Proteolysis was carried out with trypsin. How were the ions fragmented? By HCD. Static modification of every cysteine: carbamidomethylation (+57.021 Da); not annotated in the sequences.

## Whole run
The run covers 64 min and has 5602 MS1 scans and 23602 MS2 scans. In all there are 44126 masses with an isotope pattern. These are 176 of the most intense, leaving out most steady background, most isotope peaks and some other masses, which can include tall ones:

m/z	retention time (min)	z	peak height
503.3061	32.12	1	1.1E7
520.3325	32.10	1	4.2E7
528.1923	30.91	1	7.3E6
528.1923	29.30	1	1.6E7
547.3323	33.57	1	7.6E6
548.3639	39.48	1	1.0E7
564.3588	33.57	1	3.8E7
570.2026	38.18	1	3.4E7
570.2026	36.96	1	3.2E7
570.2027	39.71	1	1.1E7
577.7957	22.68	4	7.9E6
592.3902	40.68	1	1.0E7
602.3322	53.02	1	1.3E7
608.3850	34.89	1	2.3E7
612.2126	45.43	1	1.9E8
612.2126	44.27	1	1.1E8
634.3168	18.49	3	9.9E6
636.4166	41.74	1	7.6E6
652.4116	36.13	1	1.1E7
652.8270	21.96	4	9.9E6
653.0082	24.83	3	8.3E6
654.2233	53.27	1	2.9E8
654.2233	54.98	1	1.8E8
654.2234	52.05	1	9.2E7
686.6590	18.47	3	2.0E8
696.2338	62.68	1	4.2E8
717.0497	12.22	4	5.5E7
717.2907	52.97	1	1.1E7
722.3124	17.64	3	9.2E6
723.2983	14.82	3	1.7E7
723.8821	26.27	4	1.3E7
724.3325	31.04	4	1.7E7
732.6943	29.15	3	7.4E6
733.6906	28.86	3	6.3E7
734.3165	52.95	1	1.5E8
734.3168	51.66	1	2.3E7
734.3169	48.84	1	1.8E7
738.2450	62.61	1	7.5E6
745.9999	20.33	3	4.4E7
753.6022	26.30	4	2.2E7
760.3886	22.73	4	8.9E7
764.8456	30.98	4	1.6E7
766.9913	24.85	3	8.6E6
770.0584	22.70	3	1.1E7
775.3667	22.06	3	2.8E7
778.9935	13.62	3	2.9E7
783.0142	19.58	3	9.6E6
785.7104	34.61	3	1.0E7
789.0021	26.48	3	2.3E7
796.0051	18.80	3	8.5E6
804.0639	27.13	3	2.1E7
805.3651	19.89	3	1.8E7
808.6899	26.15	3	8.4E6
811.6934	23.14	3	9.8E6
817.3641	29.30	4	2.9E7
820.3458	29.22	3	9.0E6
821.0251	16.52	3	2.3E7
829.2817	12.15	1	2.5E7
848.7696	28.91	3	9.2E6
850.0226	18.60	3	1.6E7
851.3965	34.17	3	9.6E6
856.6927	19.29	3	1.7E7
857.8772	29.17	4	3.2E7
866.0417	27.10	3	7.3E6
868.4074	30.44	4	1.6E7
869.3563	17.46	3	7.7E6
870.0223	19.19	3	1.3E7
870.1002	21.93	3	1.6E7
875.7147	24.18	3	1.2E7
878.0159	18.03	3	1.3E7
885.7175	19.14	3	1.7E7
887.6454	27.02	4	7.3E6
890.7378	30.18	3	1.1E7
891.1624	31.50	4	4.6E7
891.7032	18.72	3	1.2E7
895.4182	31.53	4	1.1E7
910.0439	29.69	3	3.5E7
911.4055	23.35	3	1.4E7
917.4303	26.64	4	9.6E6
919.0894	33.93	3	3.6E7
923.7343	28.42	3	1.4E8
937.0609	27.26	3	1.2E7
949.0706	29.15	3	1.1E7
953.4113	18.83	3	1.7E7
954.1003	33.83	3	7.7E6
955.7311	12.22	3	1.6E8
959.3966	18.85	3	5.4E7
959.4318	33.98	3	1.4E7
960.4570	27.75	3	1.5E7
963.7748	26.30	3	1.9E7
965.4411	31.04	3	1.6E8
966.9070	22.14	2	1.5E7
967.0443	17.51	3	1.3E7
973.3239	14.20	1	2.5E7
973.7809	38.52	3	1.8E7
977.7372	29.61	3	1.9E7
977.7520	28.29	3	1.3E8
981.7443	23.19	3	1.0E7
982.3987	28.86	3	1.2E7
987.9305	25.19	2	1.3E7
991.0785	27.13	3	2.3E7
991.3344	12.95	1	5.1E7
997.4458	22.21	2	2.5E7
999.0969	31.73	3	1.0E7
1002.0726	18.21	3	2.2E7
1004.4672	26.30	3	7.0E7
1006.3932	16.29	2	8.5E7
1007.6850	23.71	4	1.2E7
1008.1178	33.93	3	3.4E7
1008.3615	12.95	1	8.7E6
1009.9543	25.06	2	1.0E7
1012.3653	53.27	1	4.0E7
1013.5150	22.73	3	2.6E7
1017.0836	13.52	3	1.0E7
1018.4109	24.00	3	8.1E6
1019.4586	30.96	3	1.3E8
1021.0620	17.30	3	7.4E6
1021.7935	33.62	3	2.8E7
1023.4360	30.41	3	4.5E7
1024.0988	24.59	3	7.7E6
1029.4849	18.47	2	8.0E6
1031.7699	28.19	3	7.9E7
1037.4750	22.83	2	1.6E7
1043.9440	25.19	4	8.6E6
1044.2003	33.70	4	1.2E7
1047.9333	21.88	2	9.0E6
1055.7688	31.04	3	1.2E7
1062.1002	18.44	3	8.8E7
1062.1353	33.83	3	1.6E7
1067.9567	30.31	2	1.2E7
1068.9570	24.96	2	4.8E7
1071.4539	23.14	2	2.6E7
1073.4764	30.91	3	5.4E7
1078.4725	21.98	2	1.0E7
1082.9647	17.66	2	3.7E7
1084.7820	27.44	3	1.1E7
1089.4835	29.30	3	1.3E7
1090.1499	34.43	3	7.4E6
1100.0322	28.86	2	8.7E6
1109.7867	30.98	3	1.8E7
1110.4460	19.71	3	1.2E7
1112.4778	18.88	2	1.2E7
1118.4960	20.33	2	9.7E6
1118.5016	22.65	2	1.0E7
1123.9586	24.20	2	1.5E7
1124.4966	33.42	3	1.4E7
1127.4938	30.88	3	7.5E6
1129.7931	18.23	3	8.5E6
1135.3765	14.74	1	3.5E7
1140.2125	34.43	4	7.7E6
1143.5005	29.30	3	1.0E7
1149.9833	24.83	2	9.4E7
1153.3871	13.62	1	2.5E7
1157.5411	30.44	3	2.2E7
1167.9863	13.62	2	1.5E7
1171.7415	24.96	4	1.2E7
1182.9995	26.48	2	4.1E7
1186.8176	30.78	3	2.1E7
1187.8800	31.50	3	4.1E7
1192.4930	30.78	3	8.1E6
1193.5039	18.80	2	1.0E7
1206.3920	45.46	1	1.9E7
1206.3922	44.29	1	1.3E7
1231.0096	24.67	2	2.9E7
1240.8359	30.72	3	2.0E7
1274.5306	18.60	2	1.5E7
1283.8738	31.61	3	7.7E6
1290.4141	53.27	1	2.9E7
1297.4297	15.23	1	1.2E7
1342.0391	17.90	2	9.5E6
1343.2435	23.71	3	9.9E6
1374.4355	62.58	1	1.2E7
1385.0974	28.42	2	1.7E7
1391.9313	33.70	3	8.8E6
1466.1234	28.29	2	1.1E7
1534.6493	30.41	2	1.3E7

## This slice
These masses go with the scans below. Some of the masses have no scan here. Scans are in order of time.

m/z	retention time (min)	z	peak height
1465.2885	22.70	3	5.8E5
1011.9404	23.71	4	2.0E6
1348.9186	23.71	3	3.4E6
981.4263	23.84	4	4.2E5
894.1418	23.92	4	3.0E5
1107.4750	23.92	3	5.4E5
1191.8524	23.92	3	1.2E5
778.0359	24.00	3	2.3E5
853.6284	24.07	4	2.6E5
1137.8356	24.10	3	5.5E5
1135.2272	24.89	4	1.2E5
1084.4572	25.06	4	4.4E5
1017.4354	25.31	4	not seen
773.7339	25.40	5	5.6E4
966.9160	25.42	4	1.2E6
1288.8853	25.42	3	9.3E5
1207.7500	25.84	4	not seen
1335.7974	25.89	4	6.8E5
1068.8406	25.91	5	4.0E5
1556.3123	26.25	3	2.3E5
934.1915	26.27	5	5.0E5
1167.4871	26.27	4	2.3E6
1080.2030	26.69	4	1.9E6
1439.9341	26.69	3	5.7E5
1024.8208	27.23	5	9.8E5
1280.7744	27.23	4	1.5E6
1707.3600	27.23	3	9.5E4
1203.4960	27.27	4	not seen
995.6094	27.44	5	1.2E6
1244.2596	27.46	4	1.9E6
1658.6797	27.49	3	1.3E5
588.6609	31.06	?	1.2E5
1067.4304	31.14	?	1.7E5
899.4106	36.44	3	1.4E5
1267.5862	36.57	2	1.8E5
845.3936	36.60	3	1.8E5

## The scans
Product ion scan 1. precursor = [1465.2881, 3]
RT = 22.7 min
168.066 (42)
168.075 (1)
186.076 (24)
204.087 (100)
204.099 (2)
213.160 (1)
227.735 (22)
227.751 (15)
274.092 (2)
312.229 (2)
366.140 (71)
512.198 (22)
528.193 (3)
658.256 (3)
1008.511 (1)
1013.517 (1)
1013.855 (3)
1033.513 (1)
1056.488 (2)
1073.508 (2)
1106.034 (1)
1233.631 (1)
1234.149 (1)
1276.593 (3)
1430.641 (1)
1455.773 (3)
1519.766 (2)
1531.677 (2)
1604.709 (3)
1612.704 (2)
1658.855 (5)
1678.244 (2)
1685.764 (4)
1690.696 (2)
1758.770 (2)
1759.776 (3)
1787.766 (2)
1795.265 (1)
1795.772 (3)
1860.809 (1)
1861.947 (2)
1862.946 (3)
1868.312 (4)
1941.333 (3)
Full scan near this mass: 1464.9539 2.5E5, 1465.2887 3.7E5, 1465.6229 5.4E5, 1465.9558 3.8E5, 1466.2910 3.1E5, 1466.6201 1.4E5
Ions assigned: ox HexNAc-2H2O at 168.066; ox HexNAc-H2O at 186.076; ox HexNAc at 204.087; b2 at 213.160; ox NeuAc-H2O at 274.092; b3 at 312.229; ox HexHexNAc at 366.140; ox HexHexNAcFuc at 512.198; ox Hex2HexNAc at 528.193; y10-NH3 at 1056.488; y10 at 1073.508; Y0 at 1455.773; Y1 at 1658.855; Y2 at 1861.947; Y2 iso1 at 1862.946
Leading candidate: VLVAPPSEEANTTK with an N-glycan of about 2936 Da, composition not settled, taking the precursor as the M+2 isotope peak
Confidence in the match: 90%

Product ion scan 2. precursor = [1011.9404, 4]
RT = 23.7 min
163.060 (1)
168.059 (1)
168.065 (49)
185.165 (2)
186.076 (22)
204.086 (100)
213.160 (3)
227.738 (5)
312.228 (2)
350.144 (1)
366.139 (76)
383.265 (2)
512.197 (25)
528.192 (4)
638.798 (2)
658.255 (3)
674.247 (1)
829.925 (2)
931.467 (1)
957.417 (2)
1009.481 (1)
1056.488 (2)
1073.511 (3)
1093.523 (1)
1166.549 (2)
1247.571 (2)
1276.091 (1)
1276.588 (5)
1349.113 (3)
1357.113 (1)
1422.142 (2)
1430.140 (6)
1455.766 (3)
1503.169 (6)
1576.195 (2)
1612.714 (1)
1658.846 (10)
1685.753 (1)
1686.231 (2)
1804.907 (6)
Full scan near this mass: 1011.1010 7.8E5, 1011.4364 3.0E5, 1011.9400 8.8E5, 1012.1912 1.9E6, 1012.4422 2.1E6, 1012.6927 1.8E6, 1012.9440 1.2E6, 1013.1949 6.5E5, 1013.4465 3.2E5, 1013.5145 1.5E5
Ions assigned: ox HexNAc-2H2O at 168.065; a2 at 185.165; ox HexNAc-H2O at 186.076; ox HexNAc at 204.086; b2 at 213.160; b3 at 312.228; ox HexHexNAc at 366.139; b4 at 383.265; ox HexHexNAcFuc at 512.197; ox Hex2HexNAc at 528.192; Y1^2+ at 829.925; Y2^2+ at 931.467; y10-NH3 at 1056.488; y10 at 1073.511; Y4^2+ at 1093.523; Y0 at 1455.766; Y1 at 1658.846; Y1+Fuc at 1804.907
Leading candidate: VLVAPPSEEANTTK with an N-glycan of about 2588 Da, composition not settled, taking the precursor as the M+1 isotope peak
Confidence in the match: 90%

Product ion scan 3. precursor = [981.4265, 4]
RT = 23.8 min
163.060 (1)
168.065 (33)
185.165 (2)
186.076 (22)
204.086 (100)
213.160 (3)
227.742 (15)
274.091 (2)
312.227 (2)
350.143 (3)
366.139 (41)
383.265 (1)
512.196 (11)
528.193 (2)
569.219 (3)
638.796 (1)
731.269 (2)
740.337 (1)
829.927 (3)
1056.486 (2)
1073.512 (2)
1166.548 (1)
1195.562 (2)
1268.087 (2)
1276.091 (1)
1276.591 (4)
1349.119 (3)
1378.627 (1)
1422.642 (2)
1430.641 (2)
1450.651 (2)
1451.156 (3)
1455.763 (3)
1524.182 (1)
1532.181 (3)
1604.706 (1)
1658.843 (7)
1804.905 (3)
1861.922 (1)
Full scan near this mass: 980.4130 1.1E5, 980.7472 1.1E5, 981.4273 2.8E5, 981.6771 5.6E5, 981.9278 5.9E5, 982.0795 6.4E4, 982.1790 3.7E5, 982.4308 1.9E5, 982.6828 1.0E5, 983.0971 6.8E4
Ions assigned: ox HexNAc-2H2O at 168.065; a2 at 185.165; ox HexNAc-H2O at 186.076; ox HexNAc at 204.086; b2 at 213.160; b3 at 312.227; ox HexHexNAc at 366.139; b4 at 383.265; ox HexHexNAcFuc at 512.196; ox Hex2HexNAc at 528.193; Y1^2+ at 829.927; y10-NH3 at 1056.486; y10 at 1073.512; Y0 at 1455.763; Y1 at 1658.843; Y1+Fuc at 1804.905; Y2 at 1861.922
Leading candidate: VLVAPPSEEANTTK plus an N-glycan near 2467 Da; its composition is open
Confidence in the match: 90%

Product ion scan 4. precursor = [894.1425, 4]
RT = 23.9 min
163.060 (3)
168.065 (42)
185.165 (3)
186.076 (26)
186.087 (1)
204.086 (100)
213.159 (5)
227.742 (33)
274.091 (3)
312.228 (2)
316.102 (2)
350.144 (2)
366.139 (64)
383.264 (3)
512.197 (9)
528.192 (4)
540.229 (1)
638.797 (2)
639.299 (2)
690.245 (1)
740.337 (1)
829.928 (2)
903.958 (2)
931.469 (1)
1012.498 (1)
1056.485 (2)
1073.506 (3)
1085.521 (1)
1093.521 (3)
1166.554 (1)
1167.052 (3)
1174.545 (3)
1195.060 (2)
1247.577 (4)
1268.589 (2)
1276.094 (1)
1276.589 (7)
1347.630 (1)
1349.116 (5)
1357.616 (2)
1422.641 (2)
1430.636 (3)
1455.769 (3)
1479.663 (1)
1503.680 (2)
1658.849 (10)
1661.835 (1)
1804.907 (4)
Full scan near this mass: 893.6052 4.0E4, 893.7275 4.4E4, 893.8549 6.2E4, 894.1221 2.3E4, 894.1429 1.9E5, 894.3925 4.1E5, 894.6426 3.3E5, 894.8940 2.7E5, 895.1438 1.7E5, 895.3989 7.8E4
Ions assigned: ox HexNAc-2H2O at 168.065; a2 at 185.165; ox HexNAc-H2O at 186.076; internal AN at 186.087; ox HexNAc at 204.086; b2 at 213.159; b3 at 312.228; ox HexHexNAc at 366.139; b4 at 383.264; ox HexHexNAcFuc at 512.197; ox Hex2HexNAc at 528.192; internal PPSEE at 540.229; Y1^2+ at 829.928; Y2^2+ at 931.469; Y3^2+ at 1012.498; y10-NH3 at 1056.485; y10 at 1073.506; Y4^2+ at 1093.521; Y5^2+ at 1174.545; Y0 at 1455.769; Y1 at 1658.849; Y1+Fuc at 1804.907
Leading candidate: VLVAPPSEEANTTK with an N-glycan of about 2118 Da, composition not settled
Confidence in the match: 90%

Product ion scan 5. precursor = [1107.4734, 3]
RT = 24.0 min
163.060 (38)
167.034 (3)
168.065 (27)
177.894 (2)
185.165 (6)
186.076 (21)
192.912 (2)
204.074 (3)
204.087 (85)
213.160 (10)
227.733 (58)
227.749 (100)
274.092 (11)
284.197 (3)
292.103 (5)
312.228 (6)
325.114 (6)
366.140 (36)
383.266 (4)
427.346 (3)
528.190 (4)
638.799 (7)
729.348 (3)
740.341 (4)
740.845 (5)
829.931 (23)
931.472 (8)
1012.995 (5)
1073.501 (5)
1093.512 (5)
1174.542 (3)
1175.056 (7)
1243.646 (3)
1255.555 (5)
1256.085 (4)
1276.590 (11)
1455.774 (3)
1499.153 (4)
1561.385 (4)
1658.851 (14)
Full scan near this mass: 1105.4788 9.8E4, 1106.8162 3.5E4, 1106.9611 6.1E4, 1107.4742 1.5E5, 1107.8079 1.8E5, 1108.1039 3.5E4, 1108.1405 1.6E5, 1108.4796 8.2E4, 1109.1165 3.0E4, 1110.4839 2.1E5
Ions assigned: ox HexNAc-2H2O at 168.065; a2 at 185.165; ox HexNAc-H2O at 186.076; ox HexNAc at 204.087; b2 at 213.160; internal LVA at 284.197; b3 at 312.228; ox HexHexNAc at 366.140; b4 at 383.266; ox Hex2HexNAc at 528.190; Y4^3+ at 729.348; Y1^2+ at 829.931; Y2^2+ at 931.472; y10 at 1073.501; Y4^2+ at 1093.512; Y5^2+ at 1174.542; Y0 at 1455.774; Y1 at 1658.851
Leading candidate: VLVAPPSEEANTTK with an N-glycan of about 1865 Da, composition not settled
Confidence in the match: 90%

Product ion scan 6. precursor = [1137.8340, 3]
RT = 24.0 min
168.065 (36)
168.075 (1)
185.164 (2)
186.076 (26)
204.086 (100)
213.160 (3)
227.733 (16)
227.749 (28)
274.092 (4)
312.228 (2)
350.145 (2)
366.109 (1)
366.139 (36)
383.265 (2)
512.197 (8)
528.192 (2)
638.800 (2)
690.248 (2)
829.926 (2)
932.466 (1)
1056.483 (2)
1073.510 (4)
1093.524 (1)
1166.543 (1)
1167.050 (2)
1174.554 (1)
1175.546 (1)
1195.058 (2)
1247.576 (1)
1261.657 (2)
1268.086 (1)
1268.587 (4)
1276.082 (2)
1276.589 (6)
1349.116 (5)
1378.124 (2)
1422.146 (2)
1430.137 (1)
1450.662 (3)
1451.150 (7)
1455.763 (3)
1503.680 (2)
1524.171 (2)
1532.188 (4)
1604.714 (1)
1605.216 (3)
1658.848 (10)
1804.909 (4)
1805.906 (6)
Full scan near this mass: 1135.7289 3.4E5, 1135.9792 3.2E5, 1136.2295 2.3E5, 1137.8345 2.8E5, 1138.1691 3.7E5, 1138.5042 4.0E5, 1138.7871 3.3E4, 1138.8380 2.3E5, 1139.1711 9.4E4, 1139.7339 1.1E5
Ions assigned: ox HexNAc-2H2O at 168.065; a2 at 185.164; ox HexNAc-H2O at 186.076; ox HexNAc at 204.086; b2 at 213.160; b3 at 312.228; ox HexHexNAc at 366.139; b4 at 383.265; ox HexHexNAcFuc at 512.197; ox Hex2HexNAc at 528.192; Y1^2+ at 829.926; y10-NH3 at 1056.483; y10 at 1073.510; Y4^2+ at 1093.524; Y5^2+ at 1174.554; Y0 at 1455.763; Y1 at 1658.848; Y1+Fuc at 1804.909; Y1+Fuc iso1 at 1805.906
Leading candidate: VLVAPPSEEANTTK carrying about 1956 Da of N-glycan of unsettled composition
Confidence in the match: 90%

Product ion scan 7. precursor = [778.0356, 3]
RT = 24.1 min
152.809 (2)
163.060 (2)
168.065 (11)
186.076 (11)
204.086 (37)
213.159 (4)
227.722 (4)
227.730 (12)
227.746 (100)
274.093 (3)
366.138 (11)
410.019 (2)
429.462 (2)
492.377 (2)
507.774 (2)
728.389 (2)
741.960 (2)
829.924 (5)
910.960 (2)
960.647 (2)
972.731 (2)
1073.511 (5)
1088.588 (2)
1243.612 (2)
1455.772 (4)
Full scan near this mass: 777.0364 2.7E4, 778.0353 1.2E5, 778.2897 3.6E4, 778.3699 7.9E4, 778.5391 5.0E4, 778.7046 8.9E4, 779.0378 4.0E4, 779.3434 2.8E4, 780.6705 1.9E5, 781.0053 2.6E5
Ions assigned: no assignments
Leading candidate: not identified

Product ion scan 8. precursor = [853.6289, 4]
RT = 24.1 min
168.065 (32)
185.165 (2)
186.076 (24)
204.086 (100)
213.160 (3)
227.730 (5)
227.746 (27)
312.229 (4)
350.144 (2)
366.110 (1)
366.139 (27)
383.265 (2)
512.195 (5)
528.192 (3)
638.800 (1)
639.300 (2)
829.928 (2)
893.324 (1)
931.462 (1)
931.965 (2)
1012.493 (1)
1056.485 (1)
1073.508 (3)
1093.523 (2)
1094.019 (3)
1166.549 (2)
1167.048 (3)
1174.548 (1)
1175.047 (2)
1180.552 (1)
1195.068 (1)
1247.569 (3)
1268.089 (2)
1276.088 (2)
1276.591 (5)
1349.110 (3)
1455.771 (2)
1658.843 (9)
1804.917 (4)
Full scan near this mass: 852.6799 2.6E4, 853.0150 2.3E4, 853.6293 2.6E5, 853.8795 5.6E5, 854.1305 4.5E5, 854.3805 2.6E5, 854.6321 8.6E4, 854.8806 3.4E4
Ions assigned: ox HexNAc-2H2O at 168.065; a2 at 185.165; ox HexNAc-H2O at 186.076; ox HexNAc at 204.086; b2 at 213.160; b3 at 312.229; ox HexHexNAc at 366.139; b4 at 383.265; ox HexHexNAcFuc at 512.195; ox Hex2HexNAc at 528.192; Y1^2+ at 829.928; Y2^2+ at 931.462; Y2^2+ iso1 at 931.965; Y3^2+ at 1012.493; y10-NH3 at 1056.485; y10 at 1073.508; Y4^2+ at 1093.523; Y4^2+ iso1 at 1094.019; Y5^2+ at 1174.548; Y5^2+ iso1 at 1175.047; Y0 at 1455.771; Y1 at 1658.843; Y1+Fuc at 1804.917
Leading candidate: VLVAPPSEEANTTK carrying about 1956 Da of N-glycan of unsettled composition
Confidence in the match: 90%

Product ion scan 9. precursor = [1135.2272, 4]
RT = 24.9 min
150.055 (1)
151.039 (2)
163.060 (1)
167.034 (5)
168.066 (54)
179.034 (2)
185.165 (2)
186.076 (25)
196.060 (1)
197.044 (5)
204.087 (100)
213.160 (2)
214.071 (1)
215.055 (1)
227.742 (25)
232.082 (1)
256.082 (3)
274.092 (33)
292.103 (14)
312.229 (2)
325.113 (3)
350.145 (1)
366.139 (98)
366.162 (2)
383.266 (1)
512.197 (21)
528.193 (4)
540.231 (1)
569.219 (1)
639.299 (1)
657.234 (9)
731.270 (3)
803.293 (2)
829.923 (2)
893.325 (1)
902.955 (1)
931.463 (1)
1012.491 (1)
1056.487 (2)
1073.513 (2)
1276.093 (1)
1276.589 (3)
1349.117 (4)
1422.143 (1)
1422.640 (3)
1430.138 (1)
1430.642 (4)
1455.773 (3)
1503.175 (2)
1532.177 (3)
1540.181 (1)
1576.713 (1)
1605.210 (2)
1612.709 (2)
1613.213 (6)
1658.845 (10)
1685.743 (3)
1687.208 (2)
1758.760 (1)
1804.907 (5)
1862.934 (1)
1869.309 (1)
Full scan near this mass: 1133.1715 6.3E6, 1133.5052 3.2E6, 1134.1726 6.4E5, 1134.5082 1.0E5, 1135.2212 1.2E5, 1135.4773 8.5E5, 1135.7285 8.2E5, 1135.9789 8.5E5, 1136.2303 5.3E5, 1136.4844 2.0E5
Ions assigned: ox HexNAc-2H2O at 168.066; a2 at 185.165; ox HexNAc-H2O at 186.076; ox HexNAc at 204.087; b2 at 213.160; ox NeuAc-H2O at 274.092; ox NeuAc at 292.103; b3 at 312.229; ox HexHexNAc at 366.139; b4 at 383.266; ox HexHexNAcFuc at 512.197; ox Hex2HexNAc at 528.193; internal PPSEE at 540.231; ox HexHexNAcNeuAc at 657.234; Y1^2+ at 829.923; Y1+Fuc^2+ at 902.955; Y2^2+ at 931.463; Y3^2+ at 1012.491; y10-NH3 at 1056.487; y10 at 1073.513; Y0 at 1455.773; Y1 at 1658.845; Y1+Fuc at 1804.907
Leading candidate: VLVAPPSEEAN[+3081.0947]TTK with an M+1 precursor
Confidence in the match: 90%

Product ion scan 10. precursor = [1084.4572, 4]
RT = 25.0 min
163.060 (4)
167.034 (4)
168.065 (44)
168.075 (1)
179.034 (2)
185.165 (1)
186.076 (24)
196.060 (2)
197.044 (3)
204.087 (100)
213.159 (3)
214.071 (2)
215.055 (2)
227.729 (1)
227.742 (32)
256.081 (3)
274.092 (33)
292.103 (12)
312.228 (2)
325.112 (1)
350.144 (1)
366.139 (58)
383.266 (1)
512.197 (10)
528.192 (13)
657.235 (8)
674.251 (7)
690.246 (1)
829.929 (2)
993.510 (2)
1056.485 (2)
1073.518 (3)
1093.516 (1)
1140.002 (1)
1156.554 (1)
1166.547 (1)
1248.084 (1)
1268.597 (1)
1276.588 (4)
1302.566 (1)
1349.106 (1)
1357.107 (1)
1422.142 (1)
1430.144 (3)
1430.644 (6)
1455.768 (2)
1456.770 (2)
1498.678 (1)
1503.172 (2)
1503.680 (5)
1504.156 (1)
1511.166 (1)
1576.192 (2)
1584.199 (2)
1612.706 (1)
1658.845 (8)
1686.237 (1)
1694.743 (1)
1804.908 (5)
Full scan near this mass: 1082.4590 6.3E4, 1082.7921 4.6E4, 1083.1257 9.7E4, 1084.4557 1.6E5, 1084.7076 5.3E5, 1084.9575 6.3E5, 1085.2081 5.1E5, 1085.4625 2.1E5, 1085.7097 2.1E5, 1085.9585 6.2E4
Ions assigned: ox HexNAc-2H2O at 168.065; a2 at 185.165; ox HexNAc-H2O at 186.076; ox HexNAc at 204.087; b2 at 213.159; ox NeuAc-H2O at 274.092; ox NeuAc at 292.103; b3 at 312.228; ox HexHexNAc at 366.139; b4 at 383.266; ox HexHexNAcFuc at 512.197; ox Hex2HexNAc at 528.192; ox HexHexNAcNeuAc at 657.235; Y1^2+ at 829.929; b10 at 993.510; y10-NH3 at 1056.485; y10 at 1073.518; Y4^2+ at 1093.516; Y0 at 1455.768; Y0 iso1 at 1456.770; Y1 at 1658.845; Y1+Fuc at 1804.908
Leading candidate: VLVAPPSEEAN[+2878.0154]TTK with an M+1 precursor
Confidence in the match: 90%

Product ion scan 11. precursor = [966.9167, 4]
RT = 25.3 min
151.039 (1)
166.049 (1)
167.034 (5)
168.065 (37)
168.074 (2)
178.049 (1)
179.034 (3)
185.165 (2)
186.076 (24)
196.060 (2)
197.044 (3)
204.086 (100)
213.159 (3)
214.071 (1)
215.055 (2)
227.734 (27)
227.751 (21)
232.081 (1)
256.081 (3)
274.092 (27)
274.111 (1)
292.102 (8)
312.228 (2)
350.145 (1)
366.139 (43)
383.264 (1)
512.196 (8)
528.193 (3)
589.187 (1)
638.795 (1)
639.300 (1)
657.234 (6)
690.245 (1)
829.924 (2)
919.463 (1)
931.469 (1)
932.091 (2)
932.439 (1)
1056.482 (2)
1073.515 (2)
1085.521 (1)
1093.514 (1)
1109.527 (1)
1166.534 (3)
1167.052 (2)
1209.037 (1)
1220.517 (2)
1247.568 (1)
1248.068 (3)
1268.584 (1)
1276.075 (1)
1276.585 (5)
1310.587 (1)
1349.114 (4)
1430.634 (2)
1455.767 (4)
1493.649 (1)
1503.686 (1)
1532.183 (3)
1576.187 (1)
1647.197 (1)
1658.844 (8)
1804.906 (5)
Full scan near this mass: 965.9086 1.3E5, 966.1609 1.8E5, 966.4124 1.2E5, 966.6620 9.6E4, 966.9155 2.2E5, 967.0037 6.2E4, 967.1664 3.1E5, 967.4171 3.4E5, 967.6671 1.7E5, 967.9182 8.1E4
Ions assigned: ox HexNAc-2H2O at 168.065; a2 at 185.165; ox HexNAc-H2O at 186.076; ox HexNAc at 204.086; b2 at 213.159; ox NeuAc-H2O at 274.092; ox NeuAc at 292.102; b3 at 312.228; ox HexHexNAc at 366.139; b4 at 383.264; ox HexHexNAcFuc at 512.196; ox Hex2HexNAc at 528.193; ox HexHexNAcNeuAc at 657.234; Y1^2+ at 829.924; Y2^2+ at 931.469; y10-NH3 at 1056.482; y10 at 1073.515; Y4^2+ at 1093.514; Y0 at 1455.767; Y1 at 1658.844; Y1+Fuc at 1804.906
Leading candidate: VLVAPPSEEANTTK carrying about 2409 Da of N-glycan of unsettled composition
Confidence in the match: 90%

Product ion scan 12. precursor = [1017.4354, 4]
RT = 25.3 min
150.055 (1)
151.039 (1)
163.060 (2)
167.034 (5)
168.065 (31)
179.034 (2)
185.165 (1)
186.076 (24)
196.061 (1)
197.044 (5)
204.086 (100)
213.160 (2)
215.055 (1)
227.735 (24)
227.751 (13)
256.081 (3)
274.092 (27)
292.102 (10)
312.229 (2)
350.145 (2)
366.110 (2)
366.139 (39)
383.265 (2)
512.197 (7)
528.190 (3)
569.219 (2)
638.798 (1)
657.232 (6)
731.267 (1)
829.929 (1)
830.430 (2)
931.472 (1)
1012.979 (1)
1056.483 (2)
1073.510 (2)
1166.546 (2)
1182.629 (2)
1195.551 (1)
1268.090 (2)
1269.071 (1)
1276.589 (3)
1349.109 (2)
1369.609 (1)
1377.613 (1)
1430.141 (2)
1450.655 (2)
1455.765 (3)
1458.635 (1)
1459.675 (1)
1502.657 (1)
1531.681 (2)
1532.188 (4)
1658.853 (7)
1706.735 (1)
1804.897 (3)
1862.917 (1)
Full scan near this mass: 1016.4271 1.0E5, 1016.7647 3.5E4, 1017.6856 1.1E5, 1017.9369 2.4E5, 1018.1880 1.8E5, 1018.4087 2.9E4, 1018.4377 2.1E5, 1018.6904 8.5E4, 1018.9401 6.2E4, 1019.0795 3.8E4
Ions assigned: ox HexNAc-2H2O at 168.065; a2 at 185.165; ox HexNAc-H2O at 186.076; ox HexNAc at 204.086; b2 at 213.160; ox NeuAc-H2O at 274.092; ox NeuAc at 292.102; b3 at 312.229; ox HexHexNAc at 366.139; b4 at 383.265; ox Hex2HexNAc at 528.190; ox HexHexNAcNeuAc at 657.232; Y1^2+ at 829.929; Y1^2+ iso1 at 830.430; Y2^2+ at 931.472; y10-NH3 at 1056.483; y10 at 1073.510; Y0 at 1455.765; Y1 at 1658.853
Leading candidate: VLVAPPSEEANTTK, glycosylated (about 2611 Da of glycan, composition uncertain)
Confidence in the match: 90%

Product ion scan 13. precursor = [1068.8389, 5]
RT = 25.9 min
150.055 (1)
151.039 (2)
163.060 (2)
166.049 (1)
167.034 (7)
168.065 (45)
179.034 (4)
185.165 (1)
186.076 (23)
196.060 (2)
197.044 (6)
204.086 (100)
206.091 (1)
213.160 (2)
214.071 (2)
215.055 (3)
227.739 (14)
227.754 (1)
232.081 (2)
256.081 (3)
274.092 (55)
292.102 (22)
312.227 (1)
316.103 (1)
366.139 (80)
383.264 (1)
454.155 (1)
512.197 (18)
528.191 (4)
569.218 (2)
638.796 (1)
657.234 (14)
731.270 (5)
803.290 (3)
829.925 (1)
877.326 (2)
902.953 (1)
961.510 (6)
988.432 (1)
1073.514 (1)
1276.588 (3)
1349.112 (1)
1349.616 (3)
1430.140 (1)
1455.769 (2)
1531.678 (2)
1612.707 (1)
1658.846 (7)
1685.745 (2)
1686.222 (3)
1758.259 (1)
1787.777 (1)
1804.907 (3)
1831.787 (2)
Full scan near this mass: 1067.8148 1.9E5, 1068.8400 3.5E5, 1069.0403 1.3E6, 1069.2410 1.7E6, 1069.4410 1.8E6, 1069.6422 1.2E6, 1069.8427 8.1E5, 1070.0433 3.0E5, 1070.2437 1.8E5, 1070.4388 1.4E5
Ions assigned: ox HexNAc-2H2O at 168.065; a2 at 185.165; ox HexNAc-H2O at 186.076; ox HexNAc at 204.086; b2 at 213.160; ox NeuAc-H2O at 274.092; ox NeuAc at 292.102; b3 at 312.227; ox HexHexNAc at 366.139; b4 at 383.264; ox HexHexNAcFuc at 512.197; ox Hex2HexNAc at 528.191; ox HexHexNAcNeuAc at 657.234; Y1^2+ at 829.925; Y1+Fuc^2+ at 902.953; y10 at 1073.514; Y0 at 1455.769; Y1 at 1658.846; Y1+Fuc at 1804.907
Leading candidate: VLVAPPSEEANTTK plus an N-glycan near 3883 Da; its composition is open, taking the precursor as the M+1 isotope peak
Confidence in the match: 90%

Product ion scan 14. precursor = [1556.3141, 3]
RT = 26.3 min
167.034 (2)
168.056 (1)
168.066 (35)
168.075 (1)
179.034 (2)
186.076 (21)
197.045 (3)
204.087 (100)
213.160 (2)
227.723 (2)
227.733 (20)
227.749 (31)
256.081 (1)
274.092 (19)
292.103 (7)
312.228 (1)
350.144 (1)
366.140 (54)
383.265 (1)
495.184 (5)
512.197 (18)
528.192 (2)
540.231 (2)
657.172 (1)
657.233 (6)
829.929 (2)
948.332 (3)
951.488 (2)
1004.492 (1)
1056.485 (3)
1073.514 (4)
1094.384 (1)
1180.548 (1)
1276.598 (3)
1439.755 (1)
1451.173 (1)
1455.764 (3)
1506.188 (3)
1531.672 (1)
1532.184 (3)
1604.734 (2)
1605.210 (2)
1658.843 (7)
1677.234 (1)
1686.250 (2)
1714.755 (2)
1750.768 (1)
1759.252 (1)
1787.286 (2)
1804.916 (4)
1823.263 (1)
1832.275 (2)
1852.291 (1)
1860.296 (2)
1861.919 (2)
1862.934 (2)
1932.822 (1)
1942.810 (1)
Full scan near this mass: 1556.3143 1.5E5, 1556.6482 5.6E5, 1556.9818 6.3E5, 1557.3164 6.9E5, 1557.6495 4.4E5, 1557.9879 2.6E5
Ions assigned: ox HexNAc-2H2O at 168.066; ox HexNAc-H2O at 186.076; ox HexNAc at 204.087; b2 at 213.160; ox NeuAc-H2O at 274.092; ox NeuAc at 292.103; b3 at 312.228; ox HexHexNAc at 366.140; b4 at 383.265; ox HexHexNAcFuc at 512.197; ox Hex2HexNAc at 528.192; internal PPSEE at 540.231; ox HexHexNAcNeuAc at 657.233; Y1^2+ at 829.929; Y2+Fuc^2+ at 1004.492; y10-NH3 at 1056.485; y10 at 1073.514; Y0 at 1455.764; Y1 at 1658.843; Y1+Fuc at 1804.916; Y2 at 1861.919; Y2 iso1 at 1862.934
Leading candidate: VLVAPPSEEAN[+3210.1373]TTK with an M+1 precursor
Confidence in the match: 90%

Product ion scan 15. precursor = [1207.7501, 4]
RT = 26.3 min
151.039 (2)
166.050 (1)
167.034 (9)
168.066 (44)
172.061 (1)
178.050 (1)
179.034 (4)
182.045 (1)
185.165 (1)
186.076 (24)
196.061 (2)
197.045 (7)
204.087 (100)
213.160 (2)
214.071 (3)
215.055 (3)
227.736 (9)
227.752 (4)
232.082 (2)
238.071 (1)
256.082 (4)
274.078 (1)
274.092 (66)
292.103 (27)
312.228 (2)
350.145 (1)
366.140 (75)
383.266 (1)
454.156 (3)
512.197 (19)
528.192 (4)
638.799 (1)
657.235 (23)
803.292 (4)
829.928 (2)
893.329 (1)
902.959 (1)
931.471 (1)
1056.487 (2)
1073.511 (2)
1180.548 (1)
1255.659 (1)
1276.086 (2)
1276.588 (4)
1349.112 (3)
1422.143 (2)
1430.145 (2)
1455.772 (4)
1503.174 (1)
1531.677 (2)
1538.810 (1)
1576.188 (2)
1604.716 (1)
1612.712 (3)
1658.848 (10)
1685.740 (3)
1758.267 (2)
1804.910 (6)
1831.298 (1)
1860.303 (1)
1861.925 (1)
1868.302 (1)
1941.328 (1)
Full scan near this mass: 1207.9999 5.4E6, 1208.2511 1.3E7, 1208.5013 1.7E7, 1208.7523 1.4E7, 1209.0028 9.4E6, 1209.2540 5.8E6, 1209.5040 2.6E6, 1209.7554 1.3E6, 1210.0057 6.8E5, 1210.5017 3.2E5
Ions assigned: ox HexNAc-2H2O at 168.066; a2 at 185.165; ox HexNAc-H2O at 186.076; ox HexNAc at 204.087; b2 at 213.160; ox NeuAc-H2O at 274.092; ox NeuAc at 292.103; b3 at 312.228; ox HexHexNAc at 366.140; b4 at 383.266; ox HexHexNAcFuc at 512.197; ox Hex2HexNAc at 528.192; ox HexHexNAcNeuAc at 657.235; Y1^2+ at 829.928; Y1+Fuc^2+ at 902.959; Y2^2+ at 931.471; y10-NH3 at 1056.487; y10 at 1073.511; Y0 at 1455.772; Y1 at 1658.848; Y1+Fuc at 1804.910; Y2 at 1861.925
Leading candidate: VLVAPPSEEAN[+3372.1902]TTK
Confidence in the match: 90%

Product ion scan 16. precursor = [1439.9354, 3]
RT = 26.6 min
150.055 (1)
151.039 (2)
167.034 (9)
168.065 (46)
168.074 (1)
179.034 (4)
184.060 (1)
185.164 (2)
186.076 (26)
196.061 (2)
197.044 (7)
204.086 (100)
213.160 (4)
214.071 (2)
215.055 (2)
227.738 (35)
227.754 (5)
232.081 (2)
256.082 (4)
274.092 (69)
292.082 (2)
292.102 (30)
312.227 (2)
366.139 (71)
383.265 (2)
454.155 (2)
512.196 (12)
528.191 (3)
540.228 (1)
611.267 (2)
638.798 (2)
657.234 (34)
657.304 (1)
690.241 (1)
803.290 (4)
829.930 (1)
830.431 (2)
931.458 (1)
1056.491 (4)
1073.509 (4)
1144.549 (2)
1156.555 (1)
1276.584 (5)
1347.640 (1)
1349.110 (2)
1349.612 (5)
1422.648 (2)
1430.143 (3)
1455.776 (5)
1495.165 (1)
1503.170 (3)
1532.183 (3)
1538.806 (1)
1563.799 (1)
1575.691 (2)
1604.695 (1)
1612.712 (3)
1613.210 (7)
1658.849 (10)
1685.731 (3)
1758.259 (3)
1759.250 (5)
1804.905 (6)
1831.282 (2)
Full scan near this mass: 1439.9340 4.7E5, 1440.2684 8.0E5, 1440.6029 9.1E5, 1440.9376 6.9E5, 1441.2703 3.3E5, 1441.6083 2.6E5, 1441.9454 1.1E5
Ions assigned: ox HexNAc-2H2O at 168.065; a2 at 185.164; ox HexNAc-H2O at 186.076; ox HexNAc at 204.086; b2 at 213.160; ox NeuAc-H2O at 274.092; ox NeuAc at 292.102; b3 at 312.227; ox HexHexNAc at 366.139; b4 at 383.265; ox HexHexNAcFuc at 512.196; ox Hex2HexNAc at 528.191; internal PPSEE at 540.228; internal PPSEEA at 611.267; ox HexHexNAcNeuAc at 657.234; Y1^2+ at 829.930; Y1^2+ iso1 at 830.431; Y2^2+ at 931.458; y10-NH3 at 1056.491; y10 at 1073.509; y11 at 1144.549; Y0 at 1455.776; Y1 at 1658.849; Y1+Fuc at 1804.905
Leading candidate: VLVAPPSEEANTTK, glycosylated (about 2862 Da of glycan, composition uncertain)
Confidence in the match: 90%

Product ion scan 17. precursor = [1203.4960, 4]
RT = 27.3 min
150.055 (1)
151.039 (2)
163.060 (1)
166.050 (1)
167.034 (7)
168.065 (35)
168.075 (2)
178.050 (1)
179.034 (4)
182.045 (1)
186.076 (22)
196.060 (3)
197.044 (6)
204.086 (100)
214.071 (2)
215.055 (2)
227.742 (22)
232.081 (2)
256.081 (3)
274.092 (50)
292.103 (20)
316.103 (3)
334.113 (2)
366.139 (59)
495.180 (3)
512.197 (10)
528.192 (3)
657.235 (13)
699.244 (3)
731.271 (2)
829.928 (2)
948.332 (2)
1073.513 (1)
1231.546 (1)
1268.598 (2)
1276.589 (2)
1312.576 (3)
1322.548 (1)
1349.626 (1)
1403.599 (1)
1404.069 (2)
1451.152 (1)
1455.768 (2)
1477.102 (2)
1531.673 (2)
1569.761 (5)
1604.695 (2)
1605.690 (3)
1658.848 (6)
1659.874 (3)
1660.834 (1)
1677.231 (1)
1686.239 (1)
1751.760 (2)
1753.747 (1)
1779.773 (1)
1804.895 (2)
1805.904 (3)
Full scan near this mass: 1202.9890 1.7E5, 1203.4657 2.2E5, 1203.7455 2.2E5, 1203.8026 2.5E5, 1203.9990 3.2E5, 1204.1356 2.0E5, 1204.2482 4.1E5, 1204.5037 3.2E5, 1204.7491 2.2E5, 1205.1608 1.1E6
Ions assigned: no assignments
Leading candidate: unknown

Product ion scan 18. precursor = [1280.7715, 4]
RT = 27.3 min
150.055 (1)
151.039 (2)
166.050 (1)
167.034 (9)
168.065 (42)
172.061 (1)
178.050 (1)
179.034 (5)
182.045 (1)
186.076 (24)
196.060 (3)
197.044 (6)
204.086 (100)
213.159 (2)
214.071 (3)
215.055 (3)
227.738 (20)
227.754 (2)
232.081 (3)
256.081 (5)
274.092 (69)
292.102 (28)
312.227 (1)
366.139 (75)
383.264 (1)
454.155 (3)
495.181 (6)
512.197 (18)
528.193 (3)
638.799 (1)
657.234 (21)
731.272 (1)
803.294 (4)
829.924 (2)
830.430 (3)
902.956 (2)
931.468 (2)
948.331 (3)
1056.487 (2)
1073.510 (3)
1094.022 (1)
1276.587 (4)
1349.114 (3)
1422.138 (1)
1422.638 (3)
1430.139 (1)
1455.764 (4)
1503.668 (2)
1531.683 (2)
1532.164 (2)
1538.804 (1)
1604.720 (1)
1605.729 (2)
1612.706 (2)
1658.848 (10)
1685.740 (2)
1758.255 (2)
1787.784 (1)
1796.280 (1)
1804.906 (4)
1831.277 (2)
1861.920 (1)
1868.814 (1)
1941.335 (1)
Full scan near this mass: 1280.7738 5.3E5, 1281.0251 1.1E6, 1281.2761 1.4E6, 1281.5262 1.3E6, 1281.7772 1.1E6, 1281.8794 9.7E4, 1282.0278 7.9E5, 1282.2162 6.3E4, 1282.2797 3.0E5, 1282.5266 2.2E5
Ions assigned: ox HexNAc-2H2O at 168.065; ox HexNAc-H2O at 186.076; ox HexNAc at 204.086; b2 at 213.159; ox NeuAc-H2O at 274.092; ox NeuAc at 292.102; b3 at 312.227; ox HexHexNAc at 366.139; b4 at 383.264; ox HexHexNAcFuc at 512.197; ox Hex2HexNAc at 528.193; ox HexHexNAcNeuAc at 657.234; Y1^2+ at 829.924; Y1^2+ iso1 at 830.430; Y1+Fuc^2+ at 902.956; Y2^2+ at 931.468; y10-NH3 at 1056.487; y10 at 1073.510; Y0 at 1455.764; Y1 at 1658.848; Y1+Fuc at 1804.906; Y2 at 1861.920
Leading candidate: VLVAPPSEEAN[+3663.2856]TTK with an M+1 precursor
Confidence in the match: 90%

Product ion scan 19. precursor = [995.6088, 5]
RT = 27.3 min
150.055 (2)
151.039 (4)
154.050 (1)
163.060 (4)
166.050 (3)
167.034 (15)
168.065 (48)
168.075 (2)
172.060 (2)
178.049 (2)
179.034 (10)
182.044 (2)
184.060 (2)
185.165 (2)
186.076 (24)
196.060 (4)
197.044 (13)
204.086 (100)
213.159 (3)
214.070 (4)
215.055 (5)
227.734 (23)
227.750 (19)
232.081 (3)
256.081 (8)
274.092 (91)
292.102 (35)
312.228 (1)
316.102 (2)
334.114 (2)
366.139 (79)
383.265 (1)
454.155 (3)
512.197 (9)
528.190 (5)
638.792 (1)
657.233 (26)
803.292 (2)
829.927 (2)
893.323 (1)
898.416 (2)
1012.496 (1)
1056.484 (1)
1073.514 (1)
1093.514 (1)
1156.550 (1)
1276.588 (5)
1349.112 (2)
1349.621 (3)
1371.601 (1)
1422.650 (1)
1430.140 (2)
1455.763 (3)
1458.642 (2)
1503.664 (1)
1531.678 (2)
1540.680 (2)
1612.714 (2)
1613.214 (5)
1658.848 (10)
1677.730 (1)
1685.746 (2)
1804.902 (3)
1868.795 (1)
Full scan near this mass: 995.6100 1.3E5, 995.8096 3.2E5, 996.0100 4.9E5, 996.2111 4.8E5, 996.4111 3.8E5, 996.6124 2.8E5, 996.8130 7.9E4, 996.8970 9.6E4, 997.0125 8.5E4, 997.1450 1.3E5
Ions assigned: ox HexNAc-2H2O at 168.065; a2 at 185.165; ox HexNAc-H2O at 186.076; ox HexNAc at 204.086; b2 at 213.159; ox NeuAc-H2O at 274.092; ox NeuAc at 292.102; b3 at 312.228; ox HexHexNAc at 366.139; b4 at 383.265; ox HexHexNAcFuc at 512.197; ox Hex2HexNAc at 528.190; ox HexHexNAcNeuAc at 657.233; Y1^2+ at 829.927; Y3^2+ at 1012.496; y10-NH3 at 1056.484; y10 at 1073.514; Y4^2+ at 1093.514; Y0 at 1455.763; Y1 at 1658.848; Y1+Fuc at 1804.902
Leading candidate: VLVAPPSEEANTTK with an N-glycan of about 3518 Da, composition not settled
Confidence in the match: 90%

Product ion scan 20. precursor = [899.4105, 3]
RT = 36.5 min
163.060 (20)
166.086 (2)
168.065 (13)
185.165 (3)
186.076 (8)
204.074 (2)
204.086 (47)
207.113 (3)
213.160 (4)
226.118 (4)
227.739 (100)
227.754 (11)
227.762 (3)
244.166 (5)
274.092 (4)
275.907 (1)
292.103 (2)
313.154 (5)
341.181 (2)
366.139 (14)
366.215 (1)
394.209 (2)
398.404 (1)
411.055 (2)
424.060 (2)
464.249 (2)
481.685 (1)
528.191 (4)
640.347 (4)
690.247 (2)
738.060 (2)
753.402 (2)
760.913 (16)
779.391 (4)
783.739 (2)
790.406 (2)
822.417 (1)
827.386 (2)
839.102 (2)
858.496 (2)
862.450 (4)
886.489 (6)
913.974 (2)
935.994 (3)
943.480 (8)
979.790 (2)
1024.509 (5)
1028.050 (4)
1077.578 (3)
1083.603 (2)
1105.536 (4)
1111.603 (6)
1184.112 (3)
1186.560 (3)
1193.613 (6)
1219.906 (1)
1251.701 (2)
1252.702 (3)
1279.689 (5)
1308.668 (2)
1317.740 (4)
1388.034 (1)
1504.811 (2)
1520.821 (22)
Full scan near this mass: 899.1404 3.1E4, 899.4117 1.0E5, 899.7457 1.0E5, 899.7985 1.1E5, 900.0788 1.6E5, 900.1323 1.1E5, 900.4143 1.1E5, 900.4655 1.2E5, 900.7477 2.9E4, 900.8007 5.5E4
Ions assigned: ox HexNAc-2H2O at 168.065; a2 at 185.165; ox HexNAc-H2O at 186.076; ox HexNAc at 204.086; b2 at 213.160; y2 at 244.166; ox HexHexNAc at 366.139; y4 at 464.249; ox Hex2HexNAc at 528.191; Y1^2+ at 760.913; y7 at 779.391; Y2^2+ at 862.450; Y3^2+ at 943.480; Y4^2+ at 1024.509; Y5^2+ at 1105.536; Y0 at 1317.740; Y1 at 1520.821
Leading candidate: LVVNISDLGYPK carrying about 1378 Da of N-glycan of unsettled composition
Confidence in the match: 90%

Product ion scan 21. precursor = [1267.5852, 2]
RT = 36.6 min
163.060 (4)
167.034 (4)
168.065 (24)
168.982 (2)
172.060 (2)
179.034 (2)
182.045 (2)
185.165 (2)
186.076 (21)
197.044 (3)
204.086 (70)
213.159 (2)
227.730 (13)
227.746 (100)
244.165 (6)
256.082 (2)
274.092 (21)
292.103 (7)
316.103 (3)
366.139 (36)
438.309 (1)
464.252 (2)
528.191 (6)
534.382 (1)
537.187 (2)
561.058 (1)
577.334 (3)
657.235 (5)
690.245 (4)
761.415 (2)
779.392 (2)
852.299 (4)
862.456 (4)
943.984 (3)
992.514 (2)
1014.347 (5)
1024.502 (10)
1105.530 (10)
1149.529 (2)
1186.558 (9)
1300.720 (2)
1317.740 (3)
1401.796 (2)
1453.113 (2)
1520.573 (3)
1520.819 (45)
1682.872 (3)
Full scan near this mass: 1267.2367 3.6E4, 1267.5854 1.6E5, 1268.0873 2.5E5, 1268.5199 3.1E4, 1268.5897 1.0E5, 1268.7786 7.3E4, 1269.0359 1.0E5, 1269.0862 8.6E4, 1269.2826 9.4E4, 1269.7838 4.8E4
Ions assigned: ox HexNAc-2H2O at 168.065; a2 at 185.165; ox HexNAc-H2O at 186.076; ox HexNAc at 204.086; b2 at 213.159; y2 at 244.165; ox HexHexNAc at 366.139; y4 at 464.252; ox Hex2HexNAc at 528.191; y5 at 577.334; y7 at 779.392; Y2^2+ at 862.456; Y4^2+ at 1024.502; Y5^2+ at 1105.530; Y0 at 1317.740; Y1 at 1520.819
Leading candidate: LVVNISDLGYPK plus an N-glycan near 1216 Da; its composition is open
Confidence in the match: 90%

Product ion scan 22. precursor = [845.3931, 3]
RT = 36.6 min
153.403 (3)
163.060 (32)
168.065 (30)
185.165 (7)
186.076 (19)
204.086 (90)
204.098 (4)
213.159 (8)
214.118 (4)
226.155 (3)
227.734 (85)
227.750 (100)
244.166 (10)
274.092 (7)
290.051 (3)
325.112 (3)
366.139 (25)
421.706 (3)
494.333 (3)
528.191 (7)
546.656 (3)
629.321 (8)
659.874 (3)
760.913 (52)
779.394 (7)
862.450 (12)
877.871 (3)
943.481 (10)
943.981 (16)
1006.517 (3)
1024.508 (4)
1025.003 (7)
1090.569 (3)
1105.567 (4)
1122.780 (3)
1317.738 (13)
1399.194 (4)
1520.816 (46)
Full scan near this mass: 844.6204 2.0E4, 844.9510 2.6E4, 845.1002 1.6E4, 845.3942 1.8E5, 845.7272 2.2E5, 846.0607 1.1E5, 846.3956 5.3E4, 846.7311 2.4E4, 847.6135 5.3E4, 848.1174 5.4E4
Ions assigned: ox HexNAc-2H2O at 168.065; a2 at 185.165; ox HexNAc-H2O at 186.076; ox HexNAc at 204.086; b2 at 213.159; internal VN at 214.118; y2-H2O at 226.155; y2 at 244.166; ox HexHexNAc at 366.139; ox Hex2HexNAc at 528.191; Y3^3+ at 629.321; Y1^2+ at 760.913; y7 at 779.394; Y2^2+ at 862.450; Y3^2+ at 943.481; Y3^2+ iso1 at 943.981; y9 at 1006.517; Y4^2+ at 1024.508; Y4^2+ iso1 at 1025.003; Y0 at 1317.738; Y1 at 1520.816
Leading candidate: LVVN[+1216.4229]ISDLGYPK
Confidence in the match: 90%

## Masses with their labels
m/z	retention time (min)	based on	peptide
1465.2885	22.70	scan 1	VLVAPPSEEANTTK, glycosylated (about 2936 Da of glycan, composition uncertain), taking the precursor as the M+2 isotope peak
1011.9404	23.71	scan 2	VLVAPPSEEANTTK plus an N-glycan near 2588 Da; its composition is open, taking the precursor as the M+1 isotope peak
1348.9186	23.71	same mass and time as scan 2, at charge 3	VLVAPPSEEANTTK plus an N-glycan near 2588 Da; its composition is open, taking the precursor as the M+1 isotope peak
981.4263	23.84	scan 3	VLVAPPSEEANTTK, glycosylated (about 2467 Da of glycan, composition uncertain)
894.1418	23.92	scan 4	VLVAPPSEEANTTK with an N-glycan of about 2118 Da, composition not settled
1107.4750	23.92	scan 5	VLVAPPSEEANTTK plus an N-glycan near 1865 Da; its composition is open
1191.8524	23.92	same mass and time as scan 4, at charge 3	VLVAPPSEEANTTK, glycosylated (about 2118 Da of glycan, composition uncertain)
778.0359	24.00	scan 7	unknown
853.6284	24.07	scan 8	VLVAPPSEEANTTK carrying about 1956 Da of N-glycan of unsettled composition
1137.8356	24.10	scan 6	VLVAPPSEEANTTK plus an N-glycan near 1956 Da; its composition is open
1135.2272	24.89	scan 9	VLVAPPSEEAN[+3081.0947]TTK with an M+1 precursor
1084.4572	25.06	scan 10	VLVAPPSEEAN[+2878.0154]TTK with an M+1 precursor
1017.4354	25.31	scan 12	VLVAPPSEEANTTK plus an N-glycan near 2611 Da; its composition is open
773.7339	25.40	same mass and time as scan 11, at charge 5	VLVAPPSEEANTTK, glycosylated (about 2409 Da of glycan, composition uncertain)
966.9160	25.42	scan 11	VLVAPPSEEANTTK plus an N-glycan near 2409 Da; its composition is open
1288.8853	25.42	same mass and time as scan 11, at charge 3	VLVAPPSEEANTTK with an N-glycan of about 2409 Da, composition not settled
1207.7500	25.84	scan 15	VLVAPPSEEAN[+3372.1902]TTK
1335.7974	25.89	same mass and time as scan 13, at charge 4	VLVAPPSEEANTTK with an N-glycan of about 3883 Da, composition not settled, taking the precursor as the M+1 isotope peak
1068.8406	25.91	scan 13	VLVAPPSEEANTTK with an N-glycan of about 3883 Da, composition not settled, taking the precursor as the M+1 isotope peak
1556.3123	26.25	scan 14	VLVAPPSEEAN[+3210.1373]TTK with an M+1 precursor
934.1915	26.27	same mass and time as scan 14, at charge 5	VLVAPPSEEAN[+3210.1373]TTK with an M+1 precursor
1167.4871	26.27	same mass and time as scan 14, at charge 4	VLVAPPSEEAN[+3210.1373]TTK with an M+1 precursor
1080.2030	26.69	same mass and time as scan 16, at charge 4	VLVAPPSEEANTTK, glycosylated (about 2862 Da of glycan, composition uncertain)
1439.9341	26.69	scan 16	VLVAPPSEEANTTK with an N-glycan of about 2862 Da, composition not settled
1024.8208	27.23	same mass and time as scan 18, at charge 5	VLVAPPSEEAN[+3663.2856]TTK with an M+1 precursor
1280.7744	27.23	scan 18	VLVAPPSEEAN[+3663.2856]TTK with an M+1 precursor
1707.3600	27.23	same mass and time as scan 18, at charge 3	VLVAPPSEEAN[+3663.2856]TTK with an M+1 precursor
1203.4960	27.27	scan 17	unknown
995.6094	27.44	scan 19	VLVAPPSEEANTTK with an N-glycan of about 3518 Da, composition not settled
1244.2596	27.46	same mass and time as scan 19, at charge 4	VLVAPPSEEANTTK carrying about 3518 Da of N-glycan of unsettled composition
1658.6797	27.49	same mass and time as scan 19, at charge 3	VLVAPPSEEANTTK carrying about 3518 Da of N-glycan of unsettled composition
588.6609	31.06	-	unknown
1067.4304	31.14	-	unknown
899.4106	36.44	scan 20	LVVNISDLGYPK, glycosylated (about 1378 Da of glycan, composition uncertain)
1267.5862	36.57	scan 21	LVVNISDLGYPK, glycosylated (about 1216 Da of glycan, composition uncertain)
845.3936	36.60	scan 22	LVVN[+1216.4229]ISDLGYPK